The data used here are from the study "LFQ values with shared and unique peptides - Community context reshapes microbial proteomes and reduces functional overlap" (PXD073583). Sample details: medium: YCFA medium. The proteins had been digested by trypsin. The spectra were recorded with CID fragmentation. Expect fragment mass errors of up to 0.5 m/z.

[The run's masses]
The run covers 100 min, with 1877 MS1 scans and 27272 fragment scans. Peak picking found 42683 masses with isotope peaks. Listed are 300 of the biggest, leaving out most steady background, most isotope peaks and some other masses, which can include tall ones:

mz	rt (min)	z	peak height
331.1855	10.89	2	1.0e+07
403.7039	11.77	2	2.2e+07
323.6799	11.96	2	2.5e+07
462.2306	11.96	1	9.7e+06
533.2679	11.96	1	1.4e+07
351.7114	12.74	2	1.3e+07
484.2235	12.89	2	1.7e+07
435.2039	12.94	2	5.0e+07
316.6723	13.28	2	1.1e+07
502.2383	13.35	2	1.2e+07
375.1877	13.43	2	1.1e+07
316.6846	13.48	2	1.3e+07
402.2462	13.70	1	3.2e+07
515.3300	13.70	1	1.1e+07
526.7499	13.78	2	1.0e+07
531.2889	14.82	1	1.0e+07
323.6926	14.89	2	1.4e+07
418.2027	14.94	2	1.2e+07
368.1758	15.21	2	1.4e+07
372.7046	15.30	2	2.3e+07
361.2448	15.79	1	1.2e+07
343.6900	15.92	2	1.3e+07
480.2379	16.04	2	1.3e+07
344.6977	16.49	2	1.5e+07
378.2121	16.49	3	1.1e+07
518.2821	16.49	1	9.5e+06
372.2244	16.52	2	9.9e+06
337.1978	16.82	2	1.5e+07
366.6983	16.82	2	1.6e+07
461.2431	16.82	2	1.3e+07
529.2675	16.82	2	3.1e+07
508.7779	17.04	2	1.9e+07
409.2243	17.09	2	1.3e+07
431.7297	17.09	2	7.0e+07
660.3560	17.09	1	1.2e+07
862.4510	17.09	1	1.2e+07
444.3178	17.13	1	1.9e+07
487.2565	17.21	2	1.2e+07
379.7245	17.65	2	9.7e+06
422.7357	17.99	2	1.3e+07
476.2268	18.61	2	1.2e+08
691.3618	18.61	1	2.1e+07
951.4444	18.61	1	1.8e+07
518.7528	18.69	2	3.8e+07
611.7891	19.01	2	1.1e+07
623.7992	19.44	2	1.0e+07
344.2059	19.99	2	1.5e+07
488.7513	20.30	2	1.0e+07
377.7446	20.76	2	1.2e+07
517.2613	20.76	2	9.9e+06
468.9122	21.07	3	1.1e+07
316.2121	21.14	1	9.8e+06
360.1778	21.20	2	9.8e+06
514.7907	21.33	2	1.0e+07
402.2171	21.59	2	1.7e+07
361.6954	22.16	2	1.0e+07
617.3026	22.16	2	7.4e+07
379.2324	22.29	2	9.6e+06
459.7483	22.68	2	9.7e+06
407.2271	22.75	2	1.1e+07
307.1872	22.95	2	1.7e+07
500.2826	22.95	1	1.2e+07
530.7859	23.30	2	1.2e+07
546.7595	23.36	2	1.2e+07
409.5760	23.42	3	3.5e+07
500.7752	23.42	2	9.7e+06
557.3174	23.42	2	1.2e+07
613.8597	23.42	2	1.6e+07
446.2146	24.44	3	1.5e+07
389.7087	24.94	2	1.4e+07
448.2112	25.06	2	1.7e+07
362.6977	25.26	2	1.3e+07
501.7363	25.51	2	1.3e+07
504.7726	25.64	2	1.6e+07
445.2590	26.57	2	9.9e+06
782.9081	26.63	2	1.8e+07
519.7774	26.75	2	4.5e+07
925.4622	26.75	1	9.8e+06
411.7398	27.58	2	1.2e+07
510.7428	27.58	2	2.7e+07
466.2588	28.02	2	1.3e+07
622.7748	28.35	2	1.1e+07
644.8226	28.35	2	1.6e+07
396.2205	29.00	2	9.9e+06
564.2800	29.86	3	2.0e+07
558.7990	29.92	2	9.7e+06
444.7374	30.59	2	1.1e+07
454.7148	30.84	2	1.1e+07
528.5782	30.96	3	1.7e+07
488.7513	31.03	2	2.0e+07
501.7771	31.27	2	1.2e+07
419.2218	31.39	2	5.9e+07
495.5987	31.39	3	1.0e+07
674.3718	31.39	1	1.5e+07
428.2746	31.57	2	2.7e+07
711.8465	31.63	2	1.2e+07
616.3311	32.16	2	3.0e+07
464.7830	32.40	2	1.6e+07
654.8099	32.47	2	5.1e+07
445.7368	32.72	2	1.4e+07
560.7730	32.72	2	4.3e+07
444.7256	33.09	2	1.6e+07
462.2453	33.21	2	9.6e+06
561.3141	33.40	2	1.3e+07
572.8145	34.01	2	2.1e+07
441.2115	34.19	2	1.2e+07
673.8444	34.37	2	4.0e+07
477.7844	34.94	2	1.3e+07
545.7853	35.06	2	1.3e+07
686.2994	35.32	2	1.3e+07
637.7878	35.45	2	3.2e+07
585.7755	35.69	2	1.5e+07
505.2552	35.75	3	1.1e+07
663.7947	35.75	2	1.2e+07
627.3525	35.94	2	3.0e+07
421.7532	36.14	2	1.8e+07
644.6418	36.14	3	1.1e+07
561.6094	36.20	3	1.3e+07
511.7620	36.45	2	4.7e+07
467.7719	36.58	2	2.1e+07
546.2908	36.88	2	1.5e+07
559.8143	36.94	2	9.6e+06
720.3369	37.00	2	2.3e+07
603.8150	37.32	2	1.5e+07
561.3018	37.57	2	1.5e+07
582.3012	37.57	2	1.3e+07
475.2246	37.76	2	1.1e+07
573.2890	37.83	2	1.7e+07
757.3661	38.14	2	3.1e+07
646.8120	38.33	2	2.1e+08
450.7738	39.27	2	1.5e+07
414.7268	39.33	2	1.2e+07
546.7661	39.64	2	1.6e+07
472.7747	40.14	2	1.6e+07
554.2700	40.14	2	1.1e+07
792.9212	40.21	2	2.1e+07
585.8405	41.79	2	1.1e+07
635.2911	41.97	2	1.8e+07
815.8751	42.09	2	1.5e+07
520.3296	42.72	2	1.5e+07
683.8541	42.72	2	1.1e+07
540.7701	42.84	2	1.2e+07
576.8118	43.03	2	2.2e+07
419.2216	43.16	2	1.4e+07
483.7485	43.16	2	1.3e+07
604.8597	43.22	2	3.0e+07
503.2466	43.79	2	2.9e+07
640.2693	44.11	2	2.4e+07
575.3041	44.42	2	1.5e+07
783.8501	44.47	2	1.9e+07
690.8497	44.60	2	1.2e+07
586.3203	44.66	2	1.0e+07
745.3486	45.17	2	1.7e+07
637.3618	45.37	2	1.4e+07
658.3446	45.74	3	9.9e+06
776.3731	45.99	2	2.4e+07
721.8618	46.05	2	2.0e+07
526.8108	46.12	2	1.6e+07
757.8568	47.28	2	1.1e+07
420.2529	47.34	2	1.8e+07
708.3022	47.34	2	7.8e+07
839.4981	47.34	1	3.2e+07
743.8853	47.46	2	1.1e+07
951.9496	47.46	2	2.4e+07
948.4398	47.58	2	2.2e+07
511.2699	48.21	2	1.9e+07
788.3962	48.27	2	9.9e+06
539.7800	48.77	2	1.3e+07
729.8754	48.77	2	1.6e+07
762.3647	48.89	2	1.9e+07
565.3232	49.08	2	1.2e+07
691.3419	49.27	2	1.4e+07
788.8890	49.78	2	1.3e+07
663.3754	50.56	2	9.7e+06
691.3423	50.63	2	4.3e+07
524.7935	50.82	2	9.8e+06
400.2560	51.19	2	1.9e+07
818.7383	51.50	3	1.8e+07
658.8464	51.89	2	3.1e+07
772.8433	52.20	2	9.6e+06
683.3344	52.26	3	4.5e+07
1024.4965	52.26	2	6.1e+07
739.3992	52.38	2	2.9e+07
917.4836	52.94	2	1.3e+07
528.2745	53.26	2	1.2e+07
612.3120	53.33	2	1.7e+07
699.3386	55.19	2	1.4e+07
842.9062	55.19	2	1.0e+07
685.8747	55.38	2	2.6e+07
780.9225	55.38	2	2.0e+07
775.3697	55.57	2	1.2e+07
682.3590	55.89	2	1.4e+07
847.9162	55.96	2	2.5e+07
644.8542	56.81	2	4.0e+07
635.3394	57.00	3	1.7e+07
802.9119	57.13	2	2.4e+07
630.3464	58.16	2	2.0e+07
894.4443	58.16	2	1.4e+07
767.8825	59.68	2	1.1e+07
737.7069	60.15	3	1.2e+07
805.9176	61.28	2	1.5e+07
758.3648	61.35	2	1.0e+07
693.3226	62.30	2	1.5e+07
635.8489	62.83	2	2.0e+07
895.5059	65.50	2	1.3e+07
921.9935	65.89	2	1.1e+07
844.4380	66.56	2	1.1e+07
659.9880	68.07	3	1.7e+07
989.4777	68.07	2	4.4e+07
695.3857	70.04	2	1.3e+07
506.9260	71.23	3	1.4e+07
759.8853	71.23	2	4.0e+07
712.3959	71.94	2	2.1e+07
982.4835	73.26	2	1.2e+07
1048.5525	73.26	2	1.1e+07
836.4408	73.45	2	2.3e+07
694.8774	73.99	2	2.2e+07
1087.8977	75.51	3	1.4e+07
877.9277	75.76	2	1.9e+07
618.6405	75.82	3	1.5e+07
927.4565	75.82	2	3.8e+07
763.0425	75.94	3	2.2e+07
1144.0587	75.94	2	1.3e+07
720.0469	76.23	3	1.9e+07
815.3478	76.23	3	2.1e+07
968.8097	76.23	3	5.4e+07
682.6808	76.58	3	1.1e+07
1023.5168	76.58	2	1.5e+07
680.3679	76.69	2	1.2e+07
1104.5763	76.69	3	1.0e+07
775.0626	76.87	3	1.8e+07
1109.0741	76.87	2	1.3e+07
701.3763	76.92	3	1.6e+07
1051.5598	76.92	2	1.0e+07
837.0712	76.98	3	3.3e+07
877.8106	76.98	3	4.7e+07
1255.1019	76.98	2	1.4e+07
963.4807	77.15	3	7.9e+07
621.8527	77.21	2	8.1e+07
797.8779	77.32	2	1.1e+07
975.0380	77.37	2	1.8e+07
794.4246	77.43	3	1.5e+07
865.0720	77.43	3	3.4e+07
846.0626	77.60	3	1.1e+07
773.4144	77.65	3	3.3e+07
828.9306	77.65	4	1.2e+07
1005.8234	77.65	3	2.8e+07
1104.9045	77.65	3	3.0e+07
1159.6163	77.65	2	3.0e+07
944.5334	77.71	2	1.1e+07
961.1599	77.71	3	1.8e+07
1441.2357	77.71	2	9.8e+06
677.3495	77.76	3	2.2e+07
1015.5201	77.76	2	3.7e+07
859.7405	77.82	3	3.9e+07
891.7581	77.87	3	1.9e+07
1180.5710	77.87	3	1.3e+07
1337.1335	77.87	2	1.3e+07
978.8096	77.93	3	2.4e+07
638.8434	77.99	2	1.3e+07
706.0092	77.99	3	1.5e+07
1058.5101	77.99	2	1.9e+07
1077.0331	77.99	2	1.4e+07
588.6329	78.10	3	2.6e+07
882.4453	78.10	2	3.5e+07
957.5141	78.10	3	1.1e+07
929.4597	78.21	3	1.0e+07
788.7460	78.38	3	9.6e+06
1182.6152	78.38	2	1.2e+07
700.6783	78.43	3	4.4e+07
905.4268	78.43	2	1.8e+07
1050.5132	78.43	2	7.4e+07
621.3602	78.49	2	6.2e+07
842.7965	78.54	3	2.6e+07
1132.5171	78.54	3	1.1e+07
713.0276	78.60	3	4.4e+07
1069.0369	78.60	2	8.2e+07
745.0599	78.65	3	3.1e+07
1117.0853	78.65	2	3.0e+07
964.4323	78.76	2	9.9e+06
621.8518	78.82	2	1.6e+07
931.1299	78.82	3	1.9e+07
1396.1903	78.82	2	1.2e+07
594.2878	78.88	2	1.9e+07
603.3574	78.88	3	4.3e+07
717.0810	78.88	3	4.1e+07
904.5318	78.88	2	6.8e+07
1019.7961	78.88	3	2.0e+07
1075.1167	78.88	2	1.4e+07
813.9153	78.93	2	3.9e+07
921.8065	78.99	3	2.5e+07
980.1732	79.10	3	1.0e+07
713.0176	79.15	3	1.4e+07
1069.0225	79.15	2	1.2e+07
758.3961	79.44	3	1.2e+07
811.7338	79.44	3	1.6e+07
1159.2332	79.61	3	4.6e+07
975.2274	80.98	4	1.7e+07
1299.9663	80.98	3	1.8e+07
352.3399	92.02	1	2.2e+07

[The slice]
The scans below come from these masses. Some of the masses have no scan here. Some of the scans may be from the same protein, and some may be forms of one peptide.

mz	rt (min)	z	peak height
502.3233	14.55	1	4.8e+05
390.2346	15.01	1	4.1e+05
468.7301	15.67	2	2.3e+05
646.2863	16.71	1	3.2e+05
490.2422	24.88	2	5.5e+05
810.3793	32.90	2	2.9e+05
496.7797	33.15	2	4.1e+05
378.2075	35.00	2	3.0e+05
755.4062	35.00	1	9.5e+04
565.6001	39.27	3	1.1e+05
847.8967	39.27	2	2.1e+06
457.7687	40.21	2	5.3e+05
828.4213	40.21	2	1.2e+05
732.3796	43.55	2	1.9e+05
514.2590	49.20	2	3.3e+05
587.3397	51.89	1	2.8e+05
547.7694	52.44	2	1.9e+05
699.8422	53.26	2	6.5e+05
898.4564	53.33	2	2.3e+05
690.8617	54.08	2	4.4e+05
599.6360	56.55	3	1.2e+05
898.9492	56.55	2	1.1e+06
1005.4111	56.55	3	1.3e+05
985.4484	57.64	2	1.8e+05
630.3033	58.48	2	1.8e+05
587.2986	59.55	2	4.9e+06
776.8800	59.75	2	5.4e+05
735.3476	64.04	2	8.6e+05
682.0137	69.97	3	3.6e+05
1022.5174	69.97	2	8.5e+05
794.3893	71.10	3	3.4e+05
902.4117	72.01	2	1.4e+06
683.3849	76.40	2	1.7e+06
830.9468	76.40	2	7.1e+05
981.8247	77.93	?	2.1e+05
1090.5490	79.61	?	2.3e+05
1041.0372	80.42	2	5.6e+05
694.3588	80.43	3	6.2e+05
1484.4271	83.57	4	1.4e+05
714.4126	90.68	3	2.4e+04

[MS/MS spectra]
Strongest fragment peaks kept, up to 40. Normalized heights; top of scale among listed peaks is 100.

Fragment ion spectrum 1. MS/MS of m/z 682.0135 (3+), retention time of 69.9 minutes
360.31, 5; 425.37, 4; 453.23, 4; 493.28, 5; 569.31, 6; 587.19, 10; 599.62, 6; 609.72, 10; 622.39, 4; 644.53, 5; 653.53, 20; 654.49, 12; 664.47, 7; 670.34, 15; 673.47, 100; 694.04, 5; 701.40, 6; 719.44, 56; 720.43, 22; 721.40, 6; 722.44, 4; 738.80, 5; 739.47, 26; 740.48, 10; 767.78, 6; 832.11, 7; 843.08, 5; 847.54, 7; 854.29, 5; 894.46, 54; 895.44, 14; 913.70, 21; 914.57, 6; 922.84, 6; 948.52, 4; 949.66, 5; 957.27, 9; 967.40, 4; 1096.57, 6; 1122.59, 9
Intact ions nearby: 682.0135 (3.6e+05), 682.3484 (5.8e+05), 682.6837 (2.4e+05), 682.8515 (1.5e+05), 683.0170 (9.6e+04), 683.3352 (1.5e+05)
Ranking:
  ISYEFVDLETQPTFVQK - 99%
Matched peaks: 719.44 (y6); 360.31 (y6^2); 847.54 (y7); 948.52 (y8); 653.53 (y11^2); 922.84 (y15^2); 493.28 (b4); 739.47 (b6); 854.29 (b7); 967.40 (b8); 1096.57 (b9); 599.62 (b10^2); 701.40 (y6-18); 913.70 (y15-18^2); 957.27 (y16-18^2); 587.19 (y10-18^2 or y10-17^2); 720.43 (y6 iso1); 740.48 (b6 iso1)

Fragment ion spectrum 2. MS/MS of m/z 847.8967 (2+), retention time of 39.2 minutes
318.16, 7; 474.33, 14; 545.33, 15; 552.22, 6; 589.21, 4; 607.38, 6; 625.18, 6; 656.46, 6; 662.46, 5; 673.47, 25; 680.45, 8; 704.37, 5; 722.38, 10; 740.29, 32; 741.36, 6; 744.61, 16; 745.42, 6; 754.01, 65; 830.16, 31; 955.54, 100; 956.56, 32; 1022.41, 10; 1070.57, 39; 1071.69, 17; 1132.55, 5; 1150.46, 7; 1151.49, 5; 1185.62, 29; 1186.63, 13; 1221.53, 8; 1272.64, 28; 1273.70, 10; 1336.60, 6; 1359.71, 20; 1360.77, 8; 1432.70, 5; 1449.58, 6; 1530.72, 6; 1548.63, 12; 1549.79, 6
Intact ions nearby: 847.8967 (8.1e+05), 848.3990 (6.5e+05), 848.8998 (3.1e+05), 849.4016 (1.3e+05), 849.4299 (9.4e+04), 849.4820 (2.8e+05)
Ranking:
  TSFSSDDPNAQADIVK - 99%
Matched peaks: 474.33 (y4); 545.33 (y5); 673.47 (y6); 744.61 (y7); 955.54 (y9); 1070.57 (y10); 1185.62 (y11); 1272.64 (y12); 1359.71 (y13); 680.45 (y13^2); 754.01 (y14^2); 625.18 (b6); 740.29 (b7); 1022.41 (b10); 1150.46 (b11); 1221.53 (b12); 1336.60 (b13); 1449.58 (b14); 1548.63 (b15); 656.46 (y6-17); 318.16 (b3-18); 607.38 (b6-18); 722.38 (b7-18); 1132.55 (b11-18); 1432.70 (b14-17); 1530.72 (b15-18); 741.36 (b7 iso1); 745.42 (y7 iso1); 956.56 (y9 iso1); 1071.69 (y10 iso1); 1151.49 (b11 iso1); 1186.63 (y11 iso1); 1273.70 (y12 iso1); 1360.77 (y13 iso1); 1549.79 (b15 iso1)

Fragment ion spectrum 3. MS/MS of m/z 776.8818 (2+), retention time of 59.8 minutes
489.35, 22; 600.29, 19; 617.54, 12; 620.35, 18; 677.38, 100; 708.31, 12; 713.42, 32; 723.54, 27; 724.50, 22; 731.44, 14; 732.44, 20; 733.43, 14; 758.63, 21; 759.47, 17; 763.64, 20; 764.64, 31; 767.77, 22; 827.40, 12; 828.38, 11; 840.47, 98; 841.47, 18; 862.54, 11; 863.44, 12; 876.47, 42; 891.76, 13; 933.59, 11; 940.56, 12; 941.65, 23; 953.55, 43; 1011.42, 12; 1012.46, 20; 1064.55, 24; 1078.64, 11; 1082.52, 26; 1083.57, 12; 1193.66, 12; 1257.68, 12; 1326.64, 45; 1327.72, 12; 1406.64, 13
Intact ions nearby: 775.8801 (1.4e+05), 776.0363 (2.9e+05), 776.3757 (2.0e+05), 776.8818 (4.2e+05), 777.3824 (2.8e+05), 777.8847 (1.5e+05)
Ranking:
  ILDEELYGMENVK - 99%
Matched peaks: 489.35 (y4); 620.35 (y5); 677.38 (y6); 840.47 (y7); 953.55 (y8); 1082.52 (y9); 1326.64 (y11); 600.29 (b5); 713.42 (b6); 876.47 (b7); 933.59 (b8); 1064.55 (b9); 1193.66 (b10); 1406.64 (b12); 767.77 (parent-18^2); 841.47 (y7 iso1); 1083.57 (y9 iso1); 1327.72 (y11 iso1)

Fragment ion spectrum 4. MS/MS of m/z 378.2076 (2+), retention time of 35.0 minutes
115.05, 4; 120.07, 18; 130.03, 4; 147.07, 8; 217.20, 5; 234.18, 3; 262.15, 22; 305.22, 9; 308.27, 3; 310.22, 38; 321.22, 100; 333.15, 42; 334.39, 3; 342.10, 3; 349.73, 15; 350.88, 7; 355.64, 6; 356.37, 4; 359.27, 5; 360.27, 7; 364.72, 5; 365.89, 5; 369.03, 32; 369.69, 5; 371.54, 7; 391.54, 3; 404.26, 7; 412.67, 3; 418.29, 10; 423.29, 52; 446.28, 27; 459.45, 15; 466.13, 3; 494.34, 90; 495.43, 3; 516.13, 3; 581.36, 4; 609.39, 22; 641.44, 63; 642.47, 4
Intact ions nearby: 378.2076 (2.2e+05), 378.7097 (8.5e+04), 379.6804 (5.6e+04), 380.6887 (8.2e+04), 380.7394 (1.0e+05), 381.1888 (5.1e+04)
Ranking:
  GGFAIYK - 99%
Matched peaks: 147.07 (y1); 310.22 (y2); 423.29 (y3); 494.34 (y4); 641.44 (y5); 321.22 (y5^2); 349.73 (y6^2); 115.05 (b2); 262.15 (b3); 333.15 (b4); 446.28 (b5); 609.39 (b6); 130.03 (y1-17); 234.18 (a3); 305.22 (a4); 418.29 (a5); 581.36 (a6); 369.03 (parent-18^2); 120.07 (imm(F)); 495.43 (y4 iso1); 642.47 (y5 iso1)

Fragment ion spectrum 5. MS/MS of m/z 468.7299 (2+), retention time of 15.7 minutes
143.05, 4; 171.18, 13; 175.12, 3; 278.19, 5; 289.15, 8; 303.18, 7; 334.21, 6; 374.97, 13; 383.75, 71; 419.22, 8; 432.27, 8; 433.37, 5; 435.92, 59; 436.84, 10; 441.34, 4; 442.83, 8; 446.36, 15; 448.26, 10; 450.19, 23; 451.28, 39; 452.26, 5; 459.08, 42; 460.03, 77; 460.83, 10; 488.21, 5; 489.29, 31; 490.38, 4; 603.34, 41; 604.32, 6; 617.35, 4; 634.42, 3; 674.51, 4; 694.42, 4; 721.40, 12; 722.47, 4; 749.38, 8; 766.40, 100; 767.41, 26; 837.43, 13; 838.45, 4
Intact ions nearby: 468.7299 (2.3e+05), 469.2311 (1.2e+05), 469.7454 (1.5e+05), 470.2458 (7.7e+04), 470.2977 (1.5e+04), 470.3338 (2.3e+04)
Ranking:
  VAYNGEQR - 99%
Matched peaks: 175.12 (y1); 303.18 (y2); 432.27 (y3); 489.29 (y4); 603.34 (y5); 766.40 (y6); 383.75 (y6^2); 837.43 (y7); 419.22 (y7^2); 171.18 (b2); 334.21 (b3); 448.26 (b4); 634.42 (b6); 749.38 (y6-17); 488.21 (b5-17); 617.35 (b6-17); 460.03 (parent-18^2); 490.38 (y4 iso1); 604.32 (y5 iso1); 767.41 (y6 iso1); 838.45 (y7 iso1)

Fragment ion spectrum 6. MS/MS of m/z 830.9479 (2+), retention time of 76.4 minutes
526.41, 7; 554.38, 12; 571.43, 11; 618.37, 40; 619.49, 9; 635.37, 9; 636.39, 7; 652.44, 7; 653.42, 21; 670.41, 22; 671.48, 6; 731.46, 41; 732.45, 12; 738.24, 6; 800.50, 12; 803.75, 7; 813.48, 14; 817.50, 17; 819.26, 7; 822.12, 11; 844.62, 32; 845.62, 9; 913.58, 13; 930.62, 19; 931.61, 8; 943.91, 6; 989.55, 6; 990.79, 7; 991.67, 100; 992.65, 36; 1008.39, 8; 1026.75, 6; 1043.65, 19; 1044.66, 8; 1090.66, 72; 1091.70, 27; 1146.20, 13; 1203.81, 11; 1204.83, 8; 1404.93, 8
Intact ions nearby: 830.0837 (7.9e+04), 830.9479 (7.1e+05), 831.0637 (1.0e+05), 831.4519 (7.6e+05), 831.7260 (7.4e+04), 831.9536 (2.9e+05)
Ranking:
  AGQSNLVFIINELDK - 99%
Matched peaks: 618.37 (y5); 731.46 (y6); 844.62 (y7); 991.67 (y8); 1090.66 (y9); 1203.81 (y10); 1404.93 (y12); 571.43 (b6); 670.41 (b7); 817.50 (b8); 930.62 (b9); 1043.65 (b10); 554.38 (b6-17); 652.44 (b7-18); 653.42 (b7-17); 800.50 (b8-17); 913.58 (b9-17); 1026.75 (b10-17); 822.12 (parent-18^2); 619.49 (y5 iso1); 671.48 (b7 iso1); 732.45 (y6 iso1); 845.62 (y7 iso1); 931.61 (b9 iso1); 992.65 (y8 iso1); 1044.66 (b10 iso1); 1091.70 (y9 iso1); 1204.83 (y10 iso1)

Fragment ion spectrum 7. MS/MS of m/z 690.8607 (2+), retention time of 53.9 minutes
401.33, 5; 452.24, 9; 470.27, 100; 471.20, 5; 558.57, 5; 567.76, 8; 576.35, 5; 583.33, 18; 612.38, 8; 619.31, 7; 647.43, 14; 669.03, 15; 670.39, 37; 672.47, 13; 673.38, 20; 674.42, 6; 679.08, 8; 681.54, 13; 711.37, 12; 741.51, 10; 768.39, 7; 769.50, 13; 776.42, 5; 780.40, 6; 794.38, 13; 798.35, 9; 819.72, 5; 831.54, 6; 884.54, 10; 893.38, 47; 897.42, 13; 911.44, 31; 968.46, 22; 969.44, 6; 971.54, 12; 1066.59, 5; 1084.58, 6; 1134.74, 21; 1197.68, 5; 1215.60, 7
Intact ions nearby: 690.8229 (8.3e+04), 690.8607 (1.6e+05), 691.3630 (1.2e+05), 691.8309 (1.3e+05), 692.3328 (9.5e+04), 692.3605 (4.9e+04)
Ranking:
  VFYSDVSIPTPR - 99%
Matched peaks: 470.27 (y4); 583.33 (y5); 670.39 (y6); 769.50 (y7); 884.54 (y8); 971.54 (y9); 1134.74 (y10); 567.76 (y10^2); 612.38 (b5); 711.37 (b6); 798.35 (b7); 911.44 (b8); 452.24 (y4-18); 780.40 (b7-18); 893.38 (b8-18); 471.20 (y4 iso1)

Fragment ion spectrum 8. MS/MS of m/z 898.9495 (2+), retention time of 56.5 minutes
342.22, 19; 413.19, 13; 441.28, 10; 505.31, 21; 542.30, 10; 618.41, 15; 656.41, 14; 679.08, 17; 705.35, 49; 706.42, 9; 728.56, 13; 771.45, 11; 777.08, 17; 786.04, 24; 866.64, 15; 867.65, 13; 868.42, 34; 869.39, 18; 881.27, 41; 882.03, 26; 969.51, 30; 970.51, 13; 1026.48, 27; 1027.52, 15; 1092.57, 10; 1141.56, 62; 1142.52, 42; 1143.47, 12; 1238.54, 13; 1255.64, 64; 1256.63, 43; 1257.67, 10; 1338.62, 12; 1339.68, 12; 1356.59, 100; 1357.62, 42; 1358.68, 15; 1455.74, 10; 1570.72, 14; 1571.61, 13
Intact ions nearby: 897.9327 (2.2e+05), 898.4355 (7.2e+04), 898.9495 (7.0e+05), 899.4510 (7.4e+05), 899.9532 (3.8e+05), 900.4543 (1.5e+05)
Ranking:
  IIDVTNN(+0.98)GTYSLTDAAK - 98%
Matched peaks: 505.31 (y5); 618.41 (y6); 705.35 (y7); 868.42 (y8); 969.51 (y9); 1026.48 (y10); 1141.56 (y11); 1255.64 (y12); 1356.59 (y13); 679.08 (y13^2); 1455.74 (y14); 728.56 (y14^2); 1570.72 (y15); 786.04 (y15^2); 342.22 (b3); 441.28 (b4); 542.30 (b5); 656.41 (b6); 771.45 (b7); 1092.57 (b10); 1238.54 (y12-17); 1338.62 (y13-18); 777.08 (y15-18^2); 706.42 (y7 iso1); 869.39 (y8 iso1); 970.51 (y9 iso1); 1027.52 (y10 iso1); 1142.52 (y11 iso1); 1256.63 (y12 iso1); 1339.68 (y13-18 iso1); 1357.62 (y13 iso1); 1571.61 (y15 iso1)

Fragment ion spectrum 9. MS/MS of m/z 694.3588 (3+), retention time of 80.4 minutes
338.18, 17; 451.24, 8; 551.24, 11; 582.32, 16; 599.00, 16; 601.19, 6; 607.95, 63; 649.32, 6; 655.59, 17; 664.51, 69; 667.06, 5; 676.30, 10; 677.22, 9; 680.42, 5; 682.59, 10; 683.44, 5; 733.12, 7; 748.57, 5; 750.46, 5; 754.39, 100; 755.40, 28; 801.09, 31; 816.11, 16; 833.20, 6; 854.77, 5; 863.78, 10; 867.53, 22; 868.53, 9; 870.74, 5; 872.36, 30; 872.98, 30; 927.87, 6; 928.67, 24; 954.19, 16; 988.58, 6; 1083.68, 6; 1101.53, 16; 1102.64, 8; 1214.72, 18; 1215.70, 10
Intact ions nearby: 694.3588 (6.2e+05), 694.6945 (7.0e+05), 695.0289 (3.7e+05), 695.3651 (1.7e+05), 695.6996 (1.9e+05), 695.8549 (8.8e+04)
Ranking:
  EFTGDEPVLLLLGDMIYR - 90%
Matched peaks: 338.18 (y2); 451.24 (y3); 582.32 (y4); 754.39 (y6); 867.53 (y7); 988.58 (b9); 1101.53 (b10); 551.24 (b10^2); 1214.72 (b11); 607.95 (b11^2); 664.51 (b12^2); 750.46 (b14^2); 816.11 (b15^2); 872.36 (b16^2); 954.19 (b17^2); 680.42 (y5-17); 599.00 (b11-18^2); 655.59 (b12-18^2); 755.40 (y6 iso1); 868.53 (y7 iso1); 1102.64 (b10 iso1); 1215.70 (b11 iso1)

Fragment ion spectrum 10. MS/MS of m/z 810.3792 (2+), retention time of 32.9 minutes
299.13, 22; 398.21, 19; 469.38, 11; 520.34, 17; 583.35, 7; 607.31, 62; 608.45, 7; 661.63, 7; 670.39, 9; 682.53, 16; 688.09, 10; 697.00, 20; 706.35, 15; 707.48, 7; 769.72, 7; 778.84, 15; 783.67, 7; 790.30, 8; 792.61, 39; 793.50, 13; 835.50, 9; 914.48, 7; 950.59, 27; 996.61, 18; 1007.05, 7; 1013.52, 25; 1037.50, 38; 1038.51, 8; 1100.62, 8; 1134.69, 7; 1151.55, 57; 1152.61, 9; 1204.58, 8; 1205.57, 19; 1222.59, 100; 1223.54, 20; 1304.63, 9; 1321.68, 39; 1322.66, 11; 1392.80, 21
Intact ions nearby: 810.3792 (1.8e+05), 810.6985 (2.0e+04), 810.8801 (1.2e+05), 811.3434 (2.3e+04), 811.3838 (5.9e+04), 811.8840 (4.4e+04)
Ranking:
  NLAVANSDEVSSEER - 99%
Matched peaks: 520.34 (y4); 607.31 (y5); 706.35 (y6); 835.50 (y7); 950.59 (y8); 1037.50 (y9); 1151.55 (y10); 1222.59 (y11); 1321.68 (y12); 661.63 (y12^2); 1392.80 (y13); 697.00 (y13^2); 299.13 (b3); 398.21 (b4); 469.38 (b5); 583.35 (b6); 670.39 (b7); 914.48 (b9); 1013.52 (b10); 1100.62 (b11); 1204.58 (y11-18); 1205.57 (y11-17); 1304.63 (y12-17); 688.09 (y13-18^2); 996.61 (b10-17); 608.45 (y5 iso1); 707.48 (y6 iso1); 1038.51 (y9 iso1); 1152.61 (y10 iso1); 1223.54 (y11 iso1); 1322.66 (y12 iso1)

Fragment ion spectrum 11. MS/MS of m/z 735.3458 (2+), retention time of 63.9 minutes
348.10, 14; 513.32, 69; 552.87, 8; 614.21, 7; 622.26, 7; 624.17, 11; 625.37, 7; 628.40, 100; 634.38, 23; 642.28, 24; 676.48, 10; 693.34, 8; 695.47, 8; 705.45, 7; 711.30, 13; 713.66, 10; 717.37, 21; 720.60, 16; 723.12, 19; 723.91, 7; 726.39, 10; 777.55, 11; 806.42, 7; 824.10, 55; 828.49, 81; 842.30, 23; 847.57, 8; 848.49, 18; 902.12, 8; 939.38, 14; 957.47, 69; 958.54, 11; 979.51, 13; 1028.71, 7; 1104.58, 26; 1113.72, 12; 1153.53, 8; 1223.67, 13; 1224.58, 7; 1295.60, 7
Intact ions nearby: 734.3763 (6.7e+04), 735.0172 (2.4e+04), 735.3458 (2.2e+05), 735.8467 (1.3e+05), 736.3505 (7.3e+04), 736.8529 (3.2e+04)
Ranking:
  DSYFESIDPVAAR - 99%
Matched peaks: 513.32 (y5); 628.40 (y6); 828.49 (y8); 957.47 (y9); 1104.58 (y10); 552.87 (y10^2); 634.38 (y11^2); 642.28 (b5); 842.30 (b7); 1153.53 (b10); 1224.58 (b11); 1295.60 (b12); 348.10 (b3-18); 624.17 (b5-18); 711.30 (b6-18); 939.38 (b8-18); 614.21 (a5); 726.39 (parent-18^2); 958.54 (y9 iso1)

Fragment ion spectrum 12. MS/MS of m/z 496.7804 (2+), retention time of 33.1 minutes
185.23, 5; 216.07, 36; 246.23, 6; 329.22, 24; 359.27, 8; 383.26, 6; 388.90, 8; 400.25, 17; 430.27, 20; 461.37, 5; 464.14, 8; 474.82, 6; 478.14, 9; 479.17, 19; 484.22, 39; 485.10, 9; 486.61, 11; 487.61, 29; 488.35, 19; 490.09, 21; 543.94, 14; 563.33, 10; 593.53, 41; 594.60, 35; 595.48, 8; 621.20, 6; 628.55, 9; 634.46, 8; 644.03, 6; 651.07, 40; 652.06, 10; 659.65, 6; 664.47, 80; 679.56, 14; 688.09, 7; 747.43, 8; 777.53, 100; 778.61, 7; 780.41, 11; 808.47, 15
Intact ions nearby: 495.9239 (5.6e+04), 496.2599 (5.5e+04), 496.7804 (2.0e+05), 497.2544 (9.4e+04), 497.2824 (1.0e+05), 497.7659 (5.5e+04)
Ranking:
  SQIAYAIAR - 99%
Matched peaks: 246.23 (y2); 359.27 (y3); 430.27 (y4); 593.53 (y5); 664.47 (y6); 777.53 (y7); 216.07 (b2); 329.22 (b3); 400.25 (b4); 563.33 (b5); 634.46 (b6); 747.43 (b7); 383.26 (b4-17); 778.61 (y7 iso1)

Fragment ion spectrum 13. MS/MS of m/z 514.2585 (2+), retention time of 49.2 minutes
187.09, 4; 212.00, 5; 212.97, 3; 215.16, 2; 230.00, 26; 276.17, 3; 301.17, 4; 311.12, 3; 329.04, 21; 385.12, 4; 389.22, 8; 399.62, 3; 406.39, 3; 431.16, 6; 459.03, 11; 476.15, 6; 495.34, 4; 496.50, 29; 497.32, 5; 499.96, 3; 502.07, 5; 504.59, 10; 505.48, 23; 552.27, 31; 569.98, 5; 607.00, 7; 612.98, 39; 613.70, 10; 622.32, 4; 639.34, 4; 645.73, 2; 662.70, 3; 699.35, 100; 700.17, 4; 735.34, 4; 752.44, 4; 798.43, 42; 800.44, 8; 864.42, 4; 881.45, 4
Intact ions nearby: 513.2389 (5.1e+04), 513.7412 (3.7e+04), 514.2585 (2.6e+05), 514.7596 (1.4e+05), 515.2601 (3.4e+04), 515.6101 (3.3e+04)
Ranking:
  DNVFYIEK - 95%
Matched peaks: 276.17 (y2); 389.22 (y3); 552.27 (y4); 699.35 (y5); 798.43 (y6); 230.00 (b2); 329.04 (b3); 476.15 (b4); 639.34 (b5); 752.44 (b6); 881.45 (b7); 212.00 (b2-18); 311.12 (b3-18); 459.03 (b4-17); 622.32 (b5-17); 735.34 (b6-17); 864.42 (b7-17); 301.17 (a3); 505.48 (parent-18^2); 700.17 (y5 iso1)

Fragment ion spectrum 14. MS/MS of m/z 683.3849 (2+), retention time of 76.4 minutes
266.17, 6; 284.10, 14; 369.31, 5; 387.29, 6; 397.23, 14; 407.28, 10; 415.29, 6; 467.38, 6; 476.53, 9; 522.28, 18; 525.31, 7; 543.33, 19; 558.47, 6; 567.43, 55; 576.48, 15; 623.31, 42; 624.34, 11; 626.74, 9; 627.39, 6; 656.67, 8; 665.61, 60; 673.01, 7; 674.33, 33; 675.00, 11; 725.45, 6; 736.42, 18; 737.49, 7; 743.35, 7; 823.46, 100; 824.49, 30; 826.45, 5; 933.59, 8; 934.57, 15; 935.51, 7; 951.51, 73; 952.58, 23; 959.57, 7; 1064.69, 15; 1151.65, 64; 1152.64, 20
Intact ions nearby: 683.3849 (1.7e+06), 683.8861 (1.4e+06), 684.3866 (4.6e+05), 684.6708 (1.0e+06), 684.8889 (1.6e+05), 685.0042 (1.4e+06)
Ranking:
  LTSLQSITDFLK - 99%
Matched peaks: 407.28 (y3); 522.28 (y4); 623.31 (y5); 736.42 (y6); 823.46 (y7); 951.51 (y8); 476.53 (y8^2); 1064.69 (y9); 1151.65 (y10); 576.48 (y10^2); 626.74 (y11^2); 415.29 (b4); 543.33 (b5); 743.35 (b7); 959.57 (b9); 933.59 (y8-18); 934.57 (y8-17); 467.38 (y8-18^2); 567.43 (y10-18^2); 284.10 (b3-18); 397.23 (b4-18); 525.31 (b5-18); 725.45 (b7-18); 826.45 (b8-18); 387.29 (a4); 674.33 (parent-18^2); 624.34 (y5 iso1); 737.49 (y6 iso1); 824.49 (y7 iso1); 935.51 (y8-17 iso1); 952.58 (y8 iso1); 1152.64 (y10 iso1)

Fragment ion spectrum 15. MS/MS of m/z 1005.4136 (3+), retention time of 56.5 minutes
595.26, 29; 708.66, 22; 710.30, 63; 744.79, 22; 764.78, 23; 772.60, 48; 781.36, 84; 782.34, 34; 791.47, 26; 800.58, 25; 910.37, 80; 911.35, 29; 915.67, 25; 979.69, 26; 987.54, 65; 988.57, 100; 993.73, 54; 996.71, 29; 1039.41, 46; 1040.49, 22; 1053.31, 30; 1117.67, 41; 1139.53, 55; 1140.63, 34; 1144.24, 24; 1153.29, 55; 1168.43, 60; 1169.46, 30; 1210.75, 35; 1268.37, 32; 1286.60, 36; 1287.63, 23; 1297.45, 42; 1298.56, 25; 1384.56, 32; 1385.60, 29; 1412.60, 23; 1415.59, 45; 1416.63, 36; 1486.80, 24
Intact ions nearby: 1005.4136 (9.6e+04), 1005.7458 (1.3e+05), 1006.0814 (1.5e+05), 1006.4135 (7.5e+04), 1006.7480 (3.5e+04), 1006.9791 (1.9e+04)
Ranking:
  LLDSHISEDEFEAGSSEEEEADDDSMK - 99%
Matched peaks: 595.26 (y5); 710.30 (y6); 781.36 (y7); 910.37 (y8); 1039.41 (y9); 1168.43 (y10); 1297.45 (y11); 1384.56 (y12); 764.78 (y14^2); 800.58 (y15^2); 1139.53 (b10); 1286.60 (b11); 1415.59 (b12); 708.66 (b12^2); 1486.80 (b13); 772.60 (b14^2); 988.57 (b18^2); 1053.31 (b19^2); 1117.67 (b20^2); 1153.29 (b21^2); 1210.75 (b22^2); 1268.37 (b23^2); 791.47 (y15-18^2); 979.69 (b18-18^2); 1144.24 (b21-18^2); 782.34 (y7 iso1); 911.35 (y8 iso1); 1040.49 (y9 iso1); 1140.63 (b10 iso1); 1169.46 (y10 iso1); 1287.63 (b11 iso1); 1298.56 (y11 iso1); 1385.60 (y12 iso1); 1416.63 (b12 iso1)

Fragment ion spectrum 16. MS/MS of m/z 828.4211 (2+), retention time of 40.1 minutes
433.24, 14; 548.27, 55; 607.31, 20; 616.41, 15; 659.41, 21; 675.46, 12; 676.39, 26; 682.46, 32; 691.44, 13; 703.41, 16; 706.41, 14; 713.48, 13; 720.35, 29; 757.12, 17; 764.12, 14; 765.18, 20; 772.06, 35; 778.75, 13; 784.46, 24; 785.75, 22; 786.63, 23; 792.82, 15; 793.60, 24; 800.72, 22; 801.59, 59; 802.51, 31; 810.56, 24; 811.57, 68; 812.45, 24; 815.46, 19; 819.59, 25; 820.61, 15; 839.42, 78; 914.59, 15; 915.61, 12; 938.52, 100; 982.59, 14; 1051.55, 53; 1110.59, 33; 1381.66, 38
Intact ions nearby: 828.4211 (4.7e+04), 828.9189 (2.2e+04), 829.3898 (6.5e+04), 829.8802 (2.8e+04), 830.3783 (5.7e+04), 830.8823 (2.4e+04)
Ranking: unidentified

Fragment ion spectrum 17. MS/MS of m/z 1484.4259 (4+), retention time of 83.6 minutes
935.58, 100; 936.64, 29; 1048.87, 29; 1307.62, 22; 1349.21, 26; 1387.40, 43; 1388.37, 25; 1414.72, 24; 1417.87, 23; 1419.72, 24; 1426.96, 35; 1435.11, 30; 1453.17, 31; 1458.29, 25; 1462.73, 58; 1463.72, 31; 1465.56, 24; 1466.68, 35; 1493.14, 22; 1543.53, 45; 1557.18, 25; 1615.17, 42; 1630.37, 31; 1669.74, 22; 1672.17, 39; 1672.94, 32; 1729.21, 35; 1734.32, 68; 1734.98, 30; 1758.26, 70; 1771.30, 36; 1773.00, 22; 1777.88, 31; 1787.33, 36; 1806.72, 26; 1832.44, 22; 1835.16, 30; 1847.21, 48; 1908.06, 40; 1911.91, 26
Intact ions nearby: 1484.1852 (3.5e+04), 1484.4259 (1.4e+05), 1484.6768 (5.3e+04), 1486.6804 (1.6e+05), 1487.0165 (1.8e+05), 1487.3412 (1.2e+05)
Ranking: not identified

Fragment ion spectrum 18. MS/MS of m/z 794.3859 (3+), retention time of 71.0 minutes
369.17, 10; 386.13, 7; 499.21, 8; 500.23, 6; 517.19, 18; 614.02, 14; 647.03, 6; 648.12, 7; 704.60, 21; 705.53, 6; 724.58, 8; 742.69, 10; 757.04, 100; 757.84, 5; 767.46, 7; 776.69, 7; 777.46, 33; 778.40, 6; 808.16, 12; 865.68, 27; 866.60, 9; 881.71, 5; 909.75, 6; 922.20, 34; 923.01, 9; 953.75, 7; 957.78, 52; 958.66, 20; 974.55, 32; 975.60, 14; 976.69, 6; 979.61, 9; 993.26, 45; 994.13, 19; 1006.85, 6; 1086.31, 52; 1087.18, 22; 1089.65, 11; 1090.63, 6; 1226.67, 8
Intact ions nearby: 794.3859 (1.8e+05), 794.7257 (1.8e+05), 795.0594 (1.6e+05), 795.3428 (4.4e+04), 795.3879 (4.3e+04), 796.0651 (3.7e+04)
Ranking:
  LPWAALDMSAVHDPEQLTGSSR - 99%
Matched peaks: 974.55 (y9); 1089.65 (y10); 1226.67 (y11); 614.02 (y11^2); 742.69 (y14^2); 808.16 (y15^2); 865.68 (y16^2); 922.20 (y17^2); 957.78 (y18^2); 993.26 (y19^2); 1086.31 (y20^2); 724.58 (y20^3); 757.04 (y21^3); 767.46 (b7); 647.03 (b12^2); 704.60 (b13^2); 881.71 (b16^2); 979.61 (b18-18^2); 369.17 (a3); 975.60 (y9 iso1); 1090.63 (y10 iso1)

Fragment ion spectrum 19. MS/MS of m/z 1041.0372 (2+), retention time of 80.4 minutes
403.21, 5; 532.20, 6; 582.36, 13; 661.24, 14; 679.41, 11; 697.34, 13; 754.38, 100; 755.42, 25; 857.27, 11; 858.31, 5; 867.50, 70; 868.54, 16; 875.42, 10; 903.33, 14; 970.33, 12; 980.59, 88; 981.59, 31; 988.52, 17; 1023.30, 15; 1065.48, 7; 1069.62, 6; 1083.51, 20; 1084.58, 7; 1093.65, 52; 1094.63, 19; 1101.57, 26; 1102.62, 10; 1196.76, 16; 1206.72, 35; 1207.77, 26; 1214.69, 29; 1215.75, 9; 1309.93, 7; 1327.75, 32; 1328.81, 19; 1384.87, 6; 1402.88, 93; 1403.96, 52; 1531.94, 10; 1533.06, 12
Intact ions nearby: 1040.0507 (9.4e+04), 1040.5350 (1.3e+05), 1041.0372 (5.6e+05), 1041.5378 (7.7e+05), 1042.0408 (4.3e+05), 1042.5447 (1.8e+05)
The same neutral mass as scan 9, at another charge and at about the same time. The peaks in common include scan 9's b9, b10, b11, y4, y6 and y7.
Ranking:
  EFTGDEPVLLLLGDMIYR - 99%
Matched peaks: 582.36 (y4); 697.34 (y5); 754.38 (y6); 867.50 (y7); 980.59 (y8); 1093.65 (y9); 1206.72 (y10); 1402.88 (y12); 1531.94 (y13); 903.33 (y16^2); 875.42 (b8); 988.52 (b9); 1101.57 (b10); 1214.69 (b11); 1327.75 (b12); 532.20 (b5-18); 661.24 (b6-18); 857.27 (b8-18); 1083.51 (b10-18); 1196.76 (b11-18); 1309.93 (b12-18); 679.41 (y5-18 or b6); 755.42 (y6 iso1); 858.31 (b8-18 iso1); 868.54 (y7 iso1); 981.59 (y8 iso1); 1094.63 (y9 iso1); 1102.62 (b10 iso1); 1207.77 (y10 iso1); 1215.75 (b11 iso1); 1328.81 (b12 iso1); 1403.96 (y12 iso1)

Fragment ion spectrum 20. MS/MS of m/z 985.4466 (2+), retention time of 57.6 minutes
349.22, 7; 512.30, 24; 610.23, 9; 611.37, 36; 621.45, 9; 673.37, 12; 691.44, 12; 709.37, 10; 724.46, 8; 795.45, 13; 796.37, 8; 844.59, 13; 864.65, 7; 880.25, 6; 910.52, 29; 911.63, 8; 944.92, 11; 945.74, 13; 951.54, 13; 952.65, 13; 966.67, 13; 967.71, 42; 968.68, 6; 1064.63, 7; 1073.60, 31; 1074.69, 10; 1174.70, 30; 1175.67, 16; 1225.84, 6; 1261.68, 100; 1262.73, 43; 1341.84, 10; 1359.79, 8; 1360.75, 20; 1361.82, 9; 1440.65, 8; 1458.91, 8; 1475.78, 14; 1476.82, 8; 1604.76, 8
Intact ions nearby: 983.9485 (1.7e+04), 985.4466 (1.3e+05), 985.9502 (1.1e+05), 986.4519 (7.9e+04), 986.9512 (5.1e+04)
Ranking:
  YTTEDVSTYDAIVYDSK - 99%
Matched peaks: 349.22 (y3); 512.30 (y4); 611.37 (y5); 724.46 (y6); 795.45 (y7); 910.52 (y8); 1073.60 (y9); 1174.70 (y10); 1261.68 (y11); 1360.75 (y12); 1475.78 (y13); 1604.76 (y14); 610.23 (b5); 709.37 (b6); 796.37 (b7); 1359.79 (b12); 844.59 (y15-18^2); 691.44 (b6-18); 1440.65 (b13-18); 911.63 (y8 iso1); 1074.69 (y9 iso1); 1175.67 (y10 iso1); 1262.73 (y11 iso1); 1361.82 (y12 iso1); 1476.82 (y13 iso1)

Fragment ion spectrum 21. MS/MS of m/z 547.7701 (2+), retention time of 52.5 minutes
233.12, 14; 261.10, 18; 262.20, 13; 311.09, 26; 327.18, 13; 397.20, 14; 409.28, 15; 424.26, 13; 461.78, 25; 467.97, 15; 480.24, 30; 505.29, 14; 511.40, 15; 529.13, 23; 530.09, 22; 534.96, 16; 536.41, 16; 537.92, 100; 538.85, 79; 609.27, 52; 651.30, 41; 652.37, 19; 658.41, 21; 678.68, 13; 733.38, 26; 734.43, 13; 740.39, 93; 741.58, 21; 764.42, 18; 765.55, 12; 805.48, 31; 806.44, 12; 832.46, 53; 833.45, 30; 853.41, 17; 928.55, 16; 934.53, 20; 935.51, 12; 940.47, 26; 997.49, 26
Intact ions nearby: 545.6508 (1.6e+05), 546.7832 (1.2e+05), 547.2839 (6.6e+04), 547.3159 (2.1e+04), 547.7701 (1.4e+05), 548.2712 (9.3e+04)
Ranking:
  PGSIMEAFSR - 99%
Matched peaks: 262.20 (y2); 409.28 (y3); 480.24 (y4); 609.27 (y5); 740.39 (y6); 853.41 (y7); 940.47 (y8); 997.49 (y9); 327.18 (a4); 741.58 (y6 iso1)

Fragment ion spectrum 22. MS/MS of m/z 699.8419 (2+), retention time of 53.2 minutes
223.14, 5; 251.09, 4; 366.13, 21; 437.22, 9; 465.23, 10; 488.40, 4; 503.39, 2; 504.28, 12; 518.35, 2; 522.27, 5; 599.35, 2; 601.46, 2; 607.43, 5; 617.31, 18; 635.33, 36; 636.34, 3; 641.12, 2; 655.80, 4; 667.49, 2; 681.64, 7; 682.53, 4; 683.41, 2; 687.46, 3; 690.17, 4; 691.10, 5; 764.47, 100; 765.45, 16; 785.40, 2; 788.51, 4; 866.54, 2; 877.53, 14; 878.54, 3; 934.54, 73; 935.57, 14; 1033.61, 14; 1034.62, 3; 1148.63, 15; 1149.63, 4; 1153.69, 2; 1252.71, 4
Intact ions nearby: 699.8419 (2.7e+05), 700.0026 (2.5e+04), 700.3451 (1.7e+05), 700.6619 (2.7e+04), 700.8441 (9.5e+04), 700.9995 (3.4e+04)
Ranking:
  SYDVGLPEEYVK - 99%
Matched peaks: 667.49 (y5); 764.47 (y6); 877.53 (y7); 934.54 (y8); 1033.61 (y9); 1148.63 (y10); 251.09 (b2); 366.13 (b3); 465.23 (b4); 522.27 (b5); 635.33 (b6); 1153.69 (b10); 1252.71 (b11); 504.28 (b5-18); 617.31 (b6-18); 223.14 (a2); 437.22 (a4); 607.43 (a6); 691.10 (parent-18^2); 636.34 (b6 iso1); 765.45 (y6 iso1); 878.54 (y7 iso1); 935.57 (y8 iso1); 1034.62 (y9 iso1); 1149.63 (y10 iso1)

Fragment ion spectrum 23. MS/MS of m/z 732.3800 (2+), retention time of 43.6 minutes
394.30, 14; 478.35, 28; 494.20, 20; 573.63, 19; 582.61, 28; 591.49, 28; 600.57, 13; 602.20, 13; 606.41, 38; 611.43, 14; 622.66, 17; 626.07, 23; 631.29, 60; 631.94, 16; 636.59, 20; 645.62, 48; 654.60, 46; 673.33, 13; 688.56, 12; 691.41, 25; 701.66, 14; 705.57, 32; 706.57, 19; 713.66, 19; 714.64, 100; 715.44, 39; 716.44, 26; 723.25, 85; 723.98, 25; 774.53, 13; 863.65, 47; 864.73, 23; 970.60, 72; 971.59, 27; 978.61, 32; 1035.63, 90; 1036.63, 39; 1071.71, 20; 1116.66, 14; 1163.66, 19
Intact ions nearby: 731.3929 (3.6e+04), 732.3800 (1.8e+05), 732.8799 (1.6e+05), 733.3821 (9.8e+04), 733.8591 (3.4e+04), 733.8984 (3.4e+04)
Ranking:
  GVGSQGDGTVQFLAK - 99%
Matched peaks: 478.35 (y4); 606.41 (y5); 705.57 (y6); 863.65 (y8); 978.61 (y9); 1035.63 (y10); 1163.66 (y11); 582.61 (y11^2); 626.07 (y12^2); 654.60 (y13^2); 688.56 (y6-17); 1116.66 (b12-17); 723.25 (parent-18^2); 706.57 (y6 iso1); 864.73 (y8 iso1); 1036.63 (y10 iso1)

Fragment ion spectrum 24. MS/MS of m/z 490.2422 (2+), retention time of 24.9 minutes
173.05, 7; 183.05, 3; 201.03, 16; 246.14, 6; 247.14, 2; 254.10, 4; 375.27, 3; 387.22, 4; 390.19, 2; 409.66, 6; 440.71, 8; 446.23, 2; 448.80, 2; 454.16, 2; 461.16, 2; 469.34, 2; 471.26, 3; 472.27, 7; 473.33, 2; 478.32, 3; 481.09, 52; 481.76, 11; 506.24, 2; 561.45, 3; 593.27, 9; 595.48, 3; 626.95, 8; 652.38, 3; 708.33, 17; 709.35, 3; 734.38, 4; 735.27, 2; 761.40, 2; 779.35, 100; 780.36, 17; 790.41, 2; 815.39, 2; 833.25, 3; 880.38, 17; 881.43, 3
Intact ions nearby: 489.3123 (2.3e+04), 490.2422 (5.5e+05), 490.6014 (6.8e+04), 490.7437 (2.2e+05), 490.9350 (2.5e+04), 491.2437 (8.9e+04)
Ranking:
  VTADSMEVK - 99%
Matched peaks: 246.14 (y2); 375.27 (y3); 506.24 (y4); 593.27 (y5); 708.33 (y6); 779.35 (y7); 880.38 (y8); 440.71 (y8^2); 201.03 (b2); 387.22 (b4); 734.38 (b7); 833.25 (b8); 183.05 (b2-18); 254.10 (b3-18); 173.05 (a2); 446.23 (a5); 481.09 (parent-18^2); 709.35 (y6 iso1); 735.27 (b7 iso1); 780.36 (y7 iso1); 881.43 (y8 iso1)

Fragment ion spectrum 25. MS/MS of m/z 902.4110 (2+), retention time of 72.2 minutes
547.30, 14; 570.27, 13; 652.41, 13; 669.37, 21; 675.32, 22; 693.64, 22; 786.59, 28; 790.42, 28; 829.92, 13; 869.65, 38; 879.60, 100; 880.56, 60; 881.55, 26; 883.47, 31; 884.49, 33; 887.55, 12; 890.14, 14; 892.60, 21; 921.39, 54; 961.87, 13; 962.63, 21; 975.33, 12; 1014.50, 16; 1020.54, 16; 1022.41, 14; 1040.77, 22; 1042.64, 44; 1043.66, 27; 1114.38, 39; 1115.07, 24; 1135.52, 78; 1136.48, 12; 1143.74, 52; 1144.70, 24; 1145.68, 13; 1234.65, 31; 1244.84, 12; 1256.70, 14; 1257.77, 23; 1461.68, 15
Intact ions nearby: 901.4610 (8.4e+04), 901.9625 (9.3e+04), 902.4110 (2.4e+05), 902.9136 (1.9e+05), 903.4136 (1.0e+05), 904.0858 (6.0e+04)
Ranking: no peptide assigned

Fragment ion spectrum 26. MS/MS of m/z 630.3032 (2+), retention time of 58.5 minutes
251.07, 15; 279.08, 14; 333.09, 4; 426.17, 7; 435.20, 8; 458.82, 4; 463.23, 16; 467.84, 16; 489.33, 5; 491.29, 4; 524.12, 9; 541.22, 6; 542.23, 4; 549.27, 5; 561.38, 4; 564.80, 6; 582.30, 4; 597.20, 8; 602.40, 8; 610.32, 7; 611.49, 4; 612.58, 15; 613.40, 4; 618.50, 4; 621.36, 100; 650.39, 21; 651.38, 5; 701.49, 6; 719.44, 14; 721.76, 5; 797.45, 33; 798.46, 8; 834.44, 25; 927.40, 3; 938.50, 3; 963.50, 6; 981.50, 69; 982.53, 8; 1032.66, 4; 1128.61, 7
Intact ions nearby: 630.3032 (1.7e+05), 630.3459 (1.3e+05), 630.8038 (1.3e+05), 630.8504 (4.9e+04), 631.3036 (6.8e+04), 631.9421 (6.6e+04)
Ranking:
  MFFDGTEVSVK - 99%
Matched peaks: 333.09 (y3); 561.38 (y5); 719.44 (y7); 834.44 (y8); 981.50 (y9); 491.29 (y9^2); 1128.61 (y10); 564.80 (y10^2); 279.08 (b2); 426.17 (b3); 541.22 (b4); 927.40 (b8); 701.49 (y7-18); 963.50 (y9-18); 251.07 (a2); 621.36 (parent-18^2); 982.53 (y9 iso1)

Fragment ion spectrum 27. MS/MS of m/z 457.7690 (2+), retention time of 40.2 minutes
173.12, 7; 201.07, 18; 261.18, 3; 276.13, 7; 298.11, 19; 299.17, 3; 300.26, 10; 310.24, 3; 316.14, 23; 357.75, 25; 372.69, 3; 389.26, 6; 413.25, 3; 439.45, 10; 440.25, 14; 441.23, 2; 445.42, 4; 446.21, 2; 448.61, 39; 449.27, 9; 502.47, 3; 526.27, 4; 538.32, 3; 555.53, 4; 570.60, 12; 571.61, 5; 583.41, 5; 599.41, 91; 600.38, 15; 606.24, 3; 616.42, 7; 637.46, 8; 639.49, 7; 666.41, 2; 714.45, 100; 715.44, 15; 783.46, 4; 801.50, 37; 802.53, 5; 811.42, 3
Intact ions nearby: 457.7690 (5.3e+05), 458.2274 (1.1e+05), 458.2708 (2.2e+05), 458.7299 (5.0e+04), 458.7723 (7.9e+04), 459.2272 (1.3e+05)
Ranking:
  ISDPLLTR - 99%
Matched peaks: 276.13 (y2); 389.26 (y3); 502.47 (y4); 599.41 (y5); 300.26 (y5^2); 714.45 (y6); 357.75 (y6^2); 801.50 (y7); 201.07 (b2); 316.14 (b3); 413.25 (b4); 526.27 (b5); 639.49 (b6); 783.46 (y7-18); 298.11 (b3-18); 173.12 (a2); 448.61 (parent-18^2); 600.38 (y5 iso1); 715.44 (y6 iso1); 802.53 (y7 iso1)

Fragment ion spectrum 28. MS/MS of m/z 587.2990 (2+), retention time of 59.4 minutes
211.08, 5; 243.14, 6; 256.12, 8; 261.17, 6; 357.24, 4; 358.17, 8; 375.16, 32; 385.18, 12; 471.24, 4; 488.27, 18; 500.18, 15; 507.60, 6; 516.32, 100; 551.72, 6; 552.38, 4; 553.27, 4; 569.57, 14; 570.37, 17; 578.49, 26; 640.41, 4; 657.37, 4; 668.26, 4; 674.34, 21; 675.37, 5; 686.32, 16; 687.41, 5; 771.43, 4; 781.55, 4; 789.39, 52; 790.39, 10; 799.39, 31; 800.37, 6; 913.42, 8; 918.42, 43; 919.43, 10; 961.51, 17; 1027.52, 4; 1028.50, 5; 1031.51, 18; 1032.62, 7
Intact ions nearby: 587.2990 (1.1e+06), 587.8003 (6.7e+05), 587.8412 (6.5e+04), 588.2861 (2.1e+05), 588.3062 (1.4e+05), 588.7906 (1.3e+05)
Ranking: unknown

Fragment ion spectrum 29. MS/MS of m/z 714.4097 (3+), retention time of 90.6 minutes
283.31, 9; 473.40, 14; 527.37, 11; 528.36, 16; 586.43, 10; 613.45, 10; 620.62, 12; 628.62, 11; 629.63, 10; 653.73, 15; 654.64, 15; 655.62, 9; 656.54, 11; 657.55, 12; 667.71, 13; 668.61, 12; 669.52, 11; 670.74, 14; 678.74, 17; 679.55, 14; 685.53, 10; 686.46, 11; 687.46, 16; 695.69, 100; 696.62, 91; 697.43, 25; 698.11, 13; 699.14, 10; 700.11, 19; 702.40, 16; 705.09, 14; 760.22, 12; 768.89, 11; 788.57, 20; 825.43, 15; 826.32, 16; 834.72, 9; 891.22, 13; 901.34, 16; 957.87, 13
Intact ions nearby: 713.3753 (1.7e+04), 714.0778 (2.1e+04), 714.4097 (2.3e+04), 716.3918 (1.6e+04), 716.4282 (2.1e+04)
Ranking: no peptide assigned

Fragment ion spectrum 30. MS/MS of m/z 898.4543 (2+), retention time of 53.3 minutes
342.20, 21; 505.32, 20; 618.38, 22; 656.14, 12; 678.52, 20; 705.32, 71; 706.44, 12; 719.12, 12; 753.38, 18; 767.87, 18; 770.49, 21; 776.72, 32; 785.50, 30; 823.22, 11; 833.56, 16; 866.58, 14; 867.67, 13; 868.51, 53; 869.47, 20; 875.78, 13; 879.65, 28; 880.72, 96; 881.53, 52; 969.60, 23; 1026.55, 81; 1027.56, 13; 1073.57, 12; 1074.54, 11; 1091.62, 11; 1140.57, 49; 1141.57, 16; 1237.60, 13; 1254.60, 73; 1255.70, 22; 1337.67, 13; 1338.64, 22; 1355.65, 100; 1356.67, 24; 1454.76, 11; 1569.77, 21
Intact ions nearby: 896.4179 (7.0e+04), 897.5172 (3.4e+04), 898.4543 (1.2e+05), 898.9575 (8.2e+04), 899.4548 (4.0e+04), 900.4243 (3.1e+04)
Relative to scan 8, the neutral mass is about 0.99 Da lighter. Shared peaks include that scan's b3, y5, y6, y7, y8, y9 and y10.
Ranking:
  IIDVTNNGTYSLTDAAK - 99%
Matched peaks: 505.32 (y5); 618.38 (y6); 705.32 (y7); 868.51 (y8); 969.60 (y9); 1026.55 (y10); 1140.57 (y11); 1254.60 (y12); 1355.65 (y13); 678.52 (y13^2); 1454.76 (y14); 1569.77 (y15); 785.50 (y15^2); 342.20 (b3); 770.49 (b7); 1091.62 (b10); 1237.60 (y12-17); 1337.67 (y13-18); 1338.64 (y13-17); 719.12 (y14-18^2); 753.38 (b7-17); 1073.57 (b10-18); 706.44 (y7 iso1); 869.47 (y8 iso1); 1027.56 (y10 iso1); 1141.57 (y11 iso1); 1255.70 (y12 iso1); 1356.67 (y13 iso1)

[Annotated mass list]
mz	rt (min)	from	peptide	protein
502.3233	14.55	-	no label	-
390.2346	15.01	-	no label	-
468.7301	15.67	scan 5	VAYNGEQR	UTP--glucose-1-phosphate uridylyltransferase (A0A1M6FAL0)
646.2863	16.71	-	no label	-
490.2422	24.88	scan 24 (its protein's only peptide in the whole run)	VTADSMEVK	Uncharacterized protein (A0A1M6AI60) (rests on one peptide)
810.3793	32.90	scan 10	NLAVANSDEVSSEER	ATP-dependent Lon protease (A0A1M6G4H5)
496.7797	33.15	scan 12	SQIAYAIAR	ATP-dependent Lon protease (A0A1M6G4H5)
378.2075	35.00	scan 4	GGFAIYK	ATP-dependent Lon protease (A0A1M6G4H5)
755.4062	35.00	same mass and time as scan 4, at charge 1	GGFAIYK	ATP-dependent Lon protease (A0A1M6G4H5)
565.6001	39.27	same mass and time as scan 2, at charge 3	TSFSSDDPNAQADIVK	ATP-dependent Lon protease (A0A1M6G4H5)
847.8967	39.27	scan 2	TSFSSDDPNAQADIVK	ATP-dependent Lon protease (A0A1M6G4H5)
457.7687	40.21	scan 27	ISDPLLTR	ATP-dependent Lon protease (A0A1M6G4H5)
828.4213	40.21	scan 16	no label	-
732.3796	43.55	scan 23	GVGSQGDGTVQFLAK	UTP--glucose-1-phosphate uridylyltransferase (A0A1M6FAL0)
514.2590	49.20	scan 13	DNVFYIEK	UTP--glucose-1-phosphate uridylyltransferase (A0A1M6FAL0)
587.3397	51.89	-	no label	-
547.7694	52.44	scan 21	PGSIMEAFSR	ATP-dependent Lon protease (A0A1M6G4H5)
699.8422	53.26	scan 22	SYDVGLPEEYVK	UTP--glucose-1-phosphate uridylyltransferase (A0A1M6FAL0)
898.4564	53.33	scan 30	IIDVTNNGTYSLTDAAK	ABC-2 type transport system permease protein (A0A1M5WLI4)
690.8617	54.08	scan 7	VFYSDVSIPTPR	ATP-dependent Lon protease (A0A1M6G4H5)
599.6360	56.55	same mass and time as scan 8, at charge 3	IIDVTNN(+0.98)GTYSLTDAAK	ABC-2 type transport system permease protein (A0A1M5WLI4)
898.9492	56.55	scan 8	IIDVTNN(+0.98)GTYSLTDAAK	ABC-2 type transport system permease protein (A0A1M5WLI4)
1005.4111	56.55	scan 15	LLDSHISEDEFEAGSSEEEEADDDSMK	ATP-dependent Lon protease (A0A1M6G4H5)
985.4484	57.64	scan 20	YTTEDVSTYDAIVYDSK	ABC-2 type transport system permease protein (A0A1M5WLI4)
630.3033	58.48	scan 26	MFFDGTEVSVK	UTP--glucose-1-phosphate uridylyltransferase (A0A1M6FAL0)
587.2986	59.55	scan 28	no label	-
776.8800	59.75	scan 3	ILDEELYGMENVK	ATP-dependent Lon protease (A0A1M6G4H5)
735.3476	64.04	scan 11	DSYFESIDPVAAR	ATP-dependent Lon protease (A0A1M6G4H5)
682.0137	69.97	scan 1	ISYEFVDLETQPTFVQK	ABC-2 type transport system permease protein (A0A1M5WLI4)
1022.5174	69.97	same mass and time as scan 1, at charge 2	ISYEFVDLETQPTFVQK	ABC-2 type transport system permease protein (A0A1M5WLI4)
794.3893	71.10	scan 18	LPWAALDMSAVHDPEQLTGSSR	ATP-dependent Lon protease (A0A1M6G4H5)
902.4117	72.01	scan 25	no label	-
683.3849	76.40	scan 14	LTSLQSITDFLK	ATP-dependent Lon protease (A0A1M6G4H5)
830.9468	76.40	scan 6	AGQSNLVFIINELDK	ATP-dependent Lon protease (A0A1M6G4H5)
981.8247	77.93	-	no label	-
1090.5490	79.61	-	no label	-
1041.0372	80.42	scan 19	EFTGDEPVLLLLGDMIYR	UTP--glucose-1-phosphate uridylyltransferase (A0A1M6FAL0)
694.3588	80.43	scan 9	EFTGDEPVLLLLGDMIYR	UTP--glucose-1-phosphate uridylyltransferase (A0A1M6FAL0)
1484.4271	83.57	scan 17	no label	-
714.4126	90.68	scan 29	no label	-

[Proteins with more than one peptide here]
- Scans 1, 8, 20 and 30: 3 peptides of ABC-2 type transport system permease protein (SAMN02745229_01064, A0A1M5WLI4, Butyrivibrio fibrisolvens). These scans cover residues 275-291 and 335-368 of its 718 residues.
- Scans 2, 3, 4, 6, 7, 10, 11, 12, 14, 15, 18, 21 and 27: 13 peptides of ATP-dependent Lon protease (SAMN02745229_04026, A0A1M6G4H5, Butyrivibrio fibrisolvens). These scans cover residues 27-38, 66-81, 109-115, 141-179, 196-210, 227-239, 241-253, 285-293, 297-318, 325-349 and 398-405 of its 501 residues.
- Scans 5, 9, 13, 19, 22, 23 and 26: 6 peptides of UTP--glucose-1-phosphate uridylyltransferase (SAMN02745229_03878, A0A1M6FAL0, Butyrivibrio fibrisolvens). These scans cover residues 154-161, 182-192, 242-249, 308-322, 472-489 and 624-635 of its 643 residues.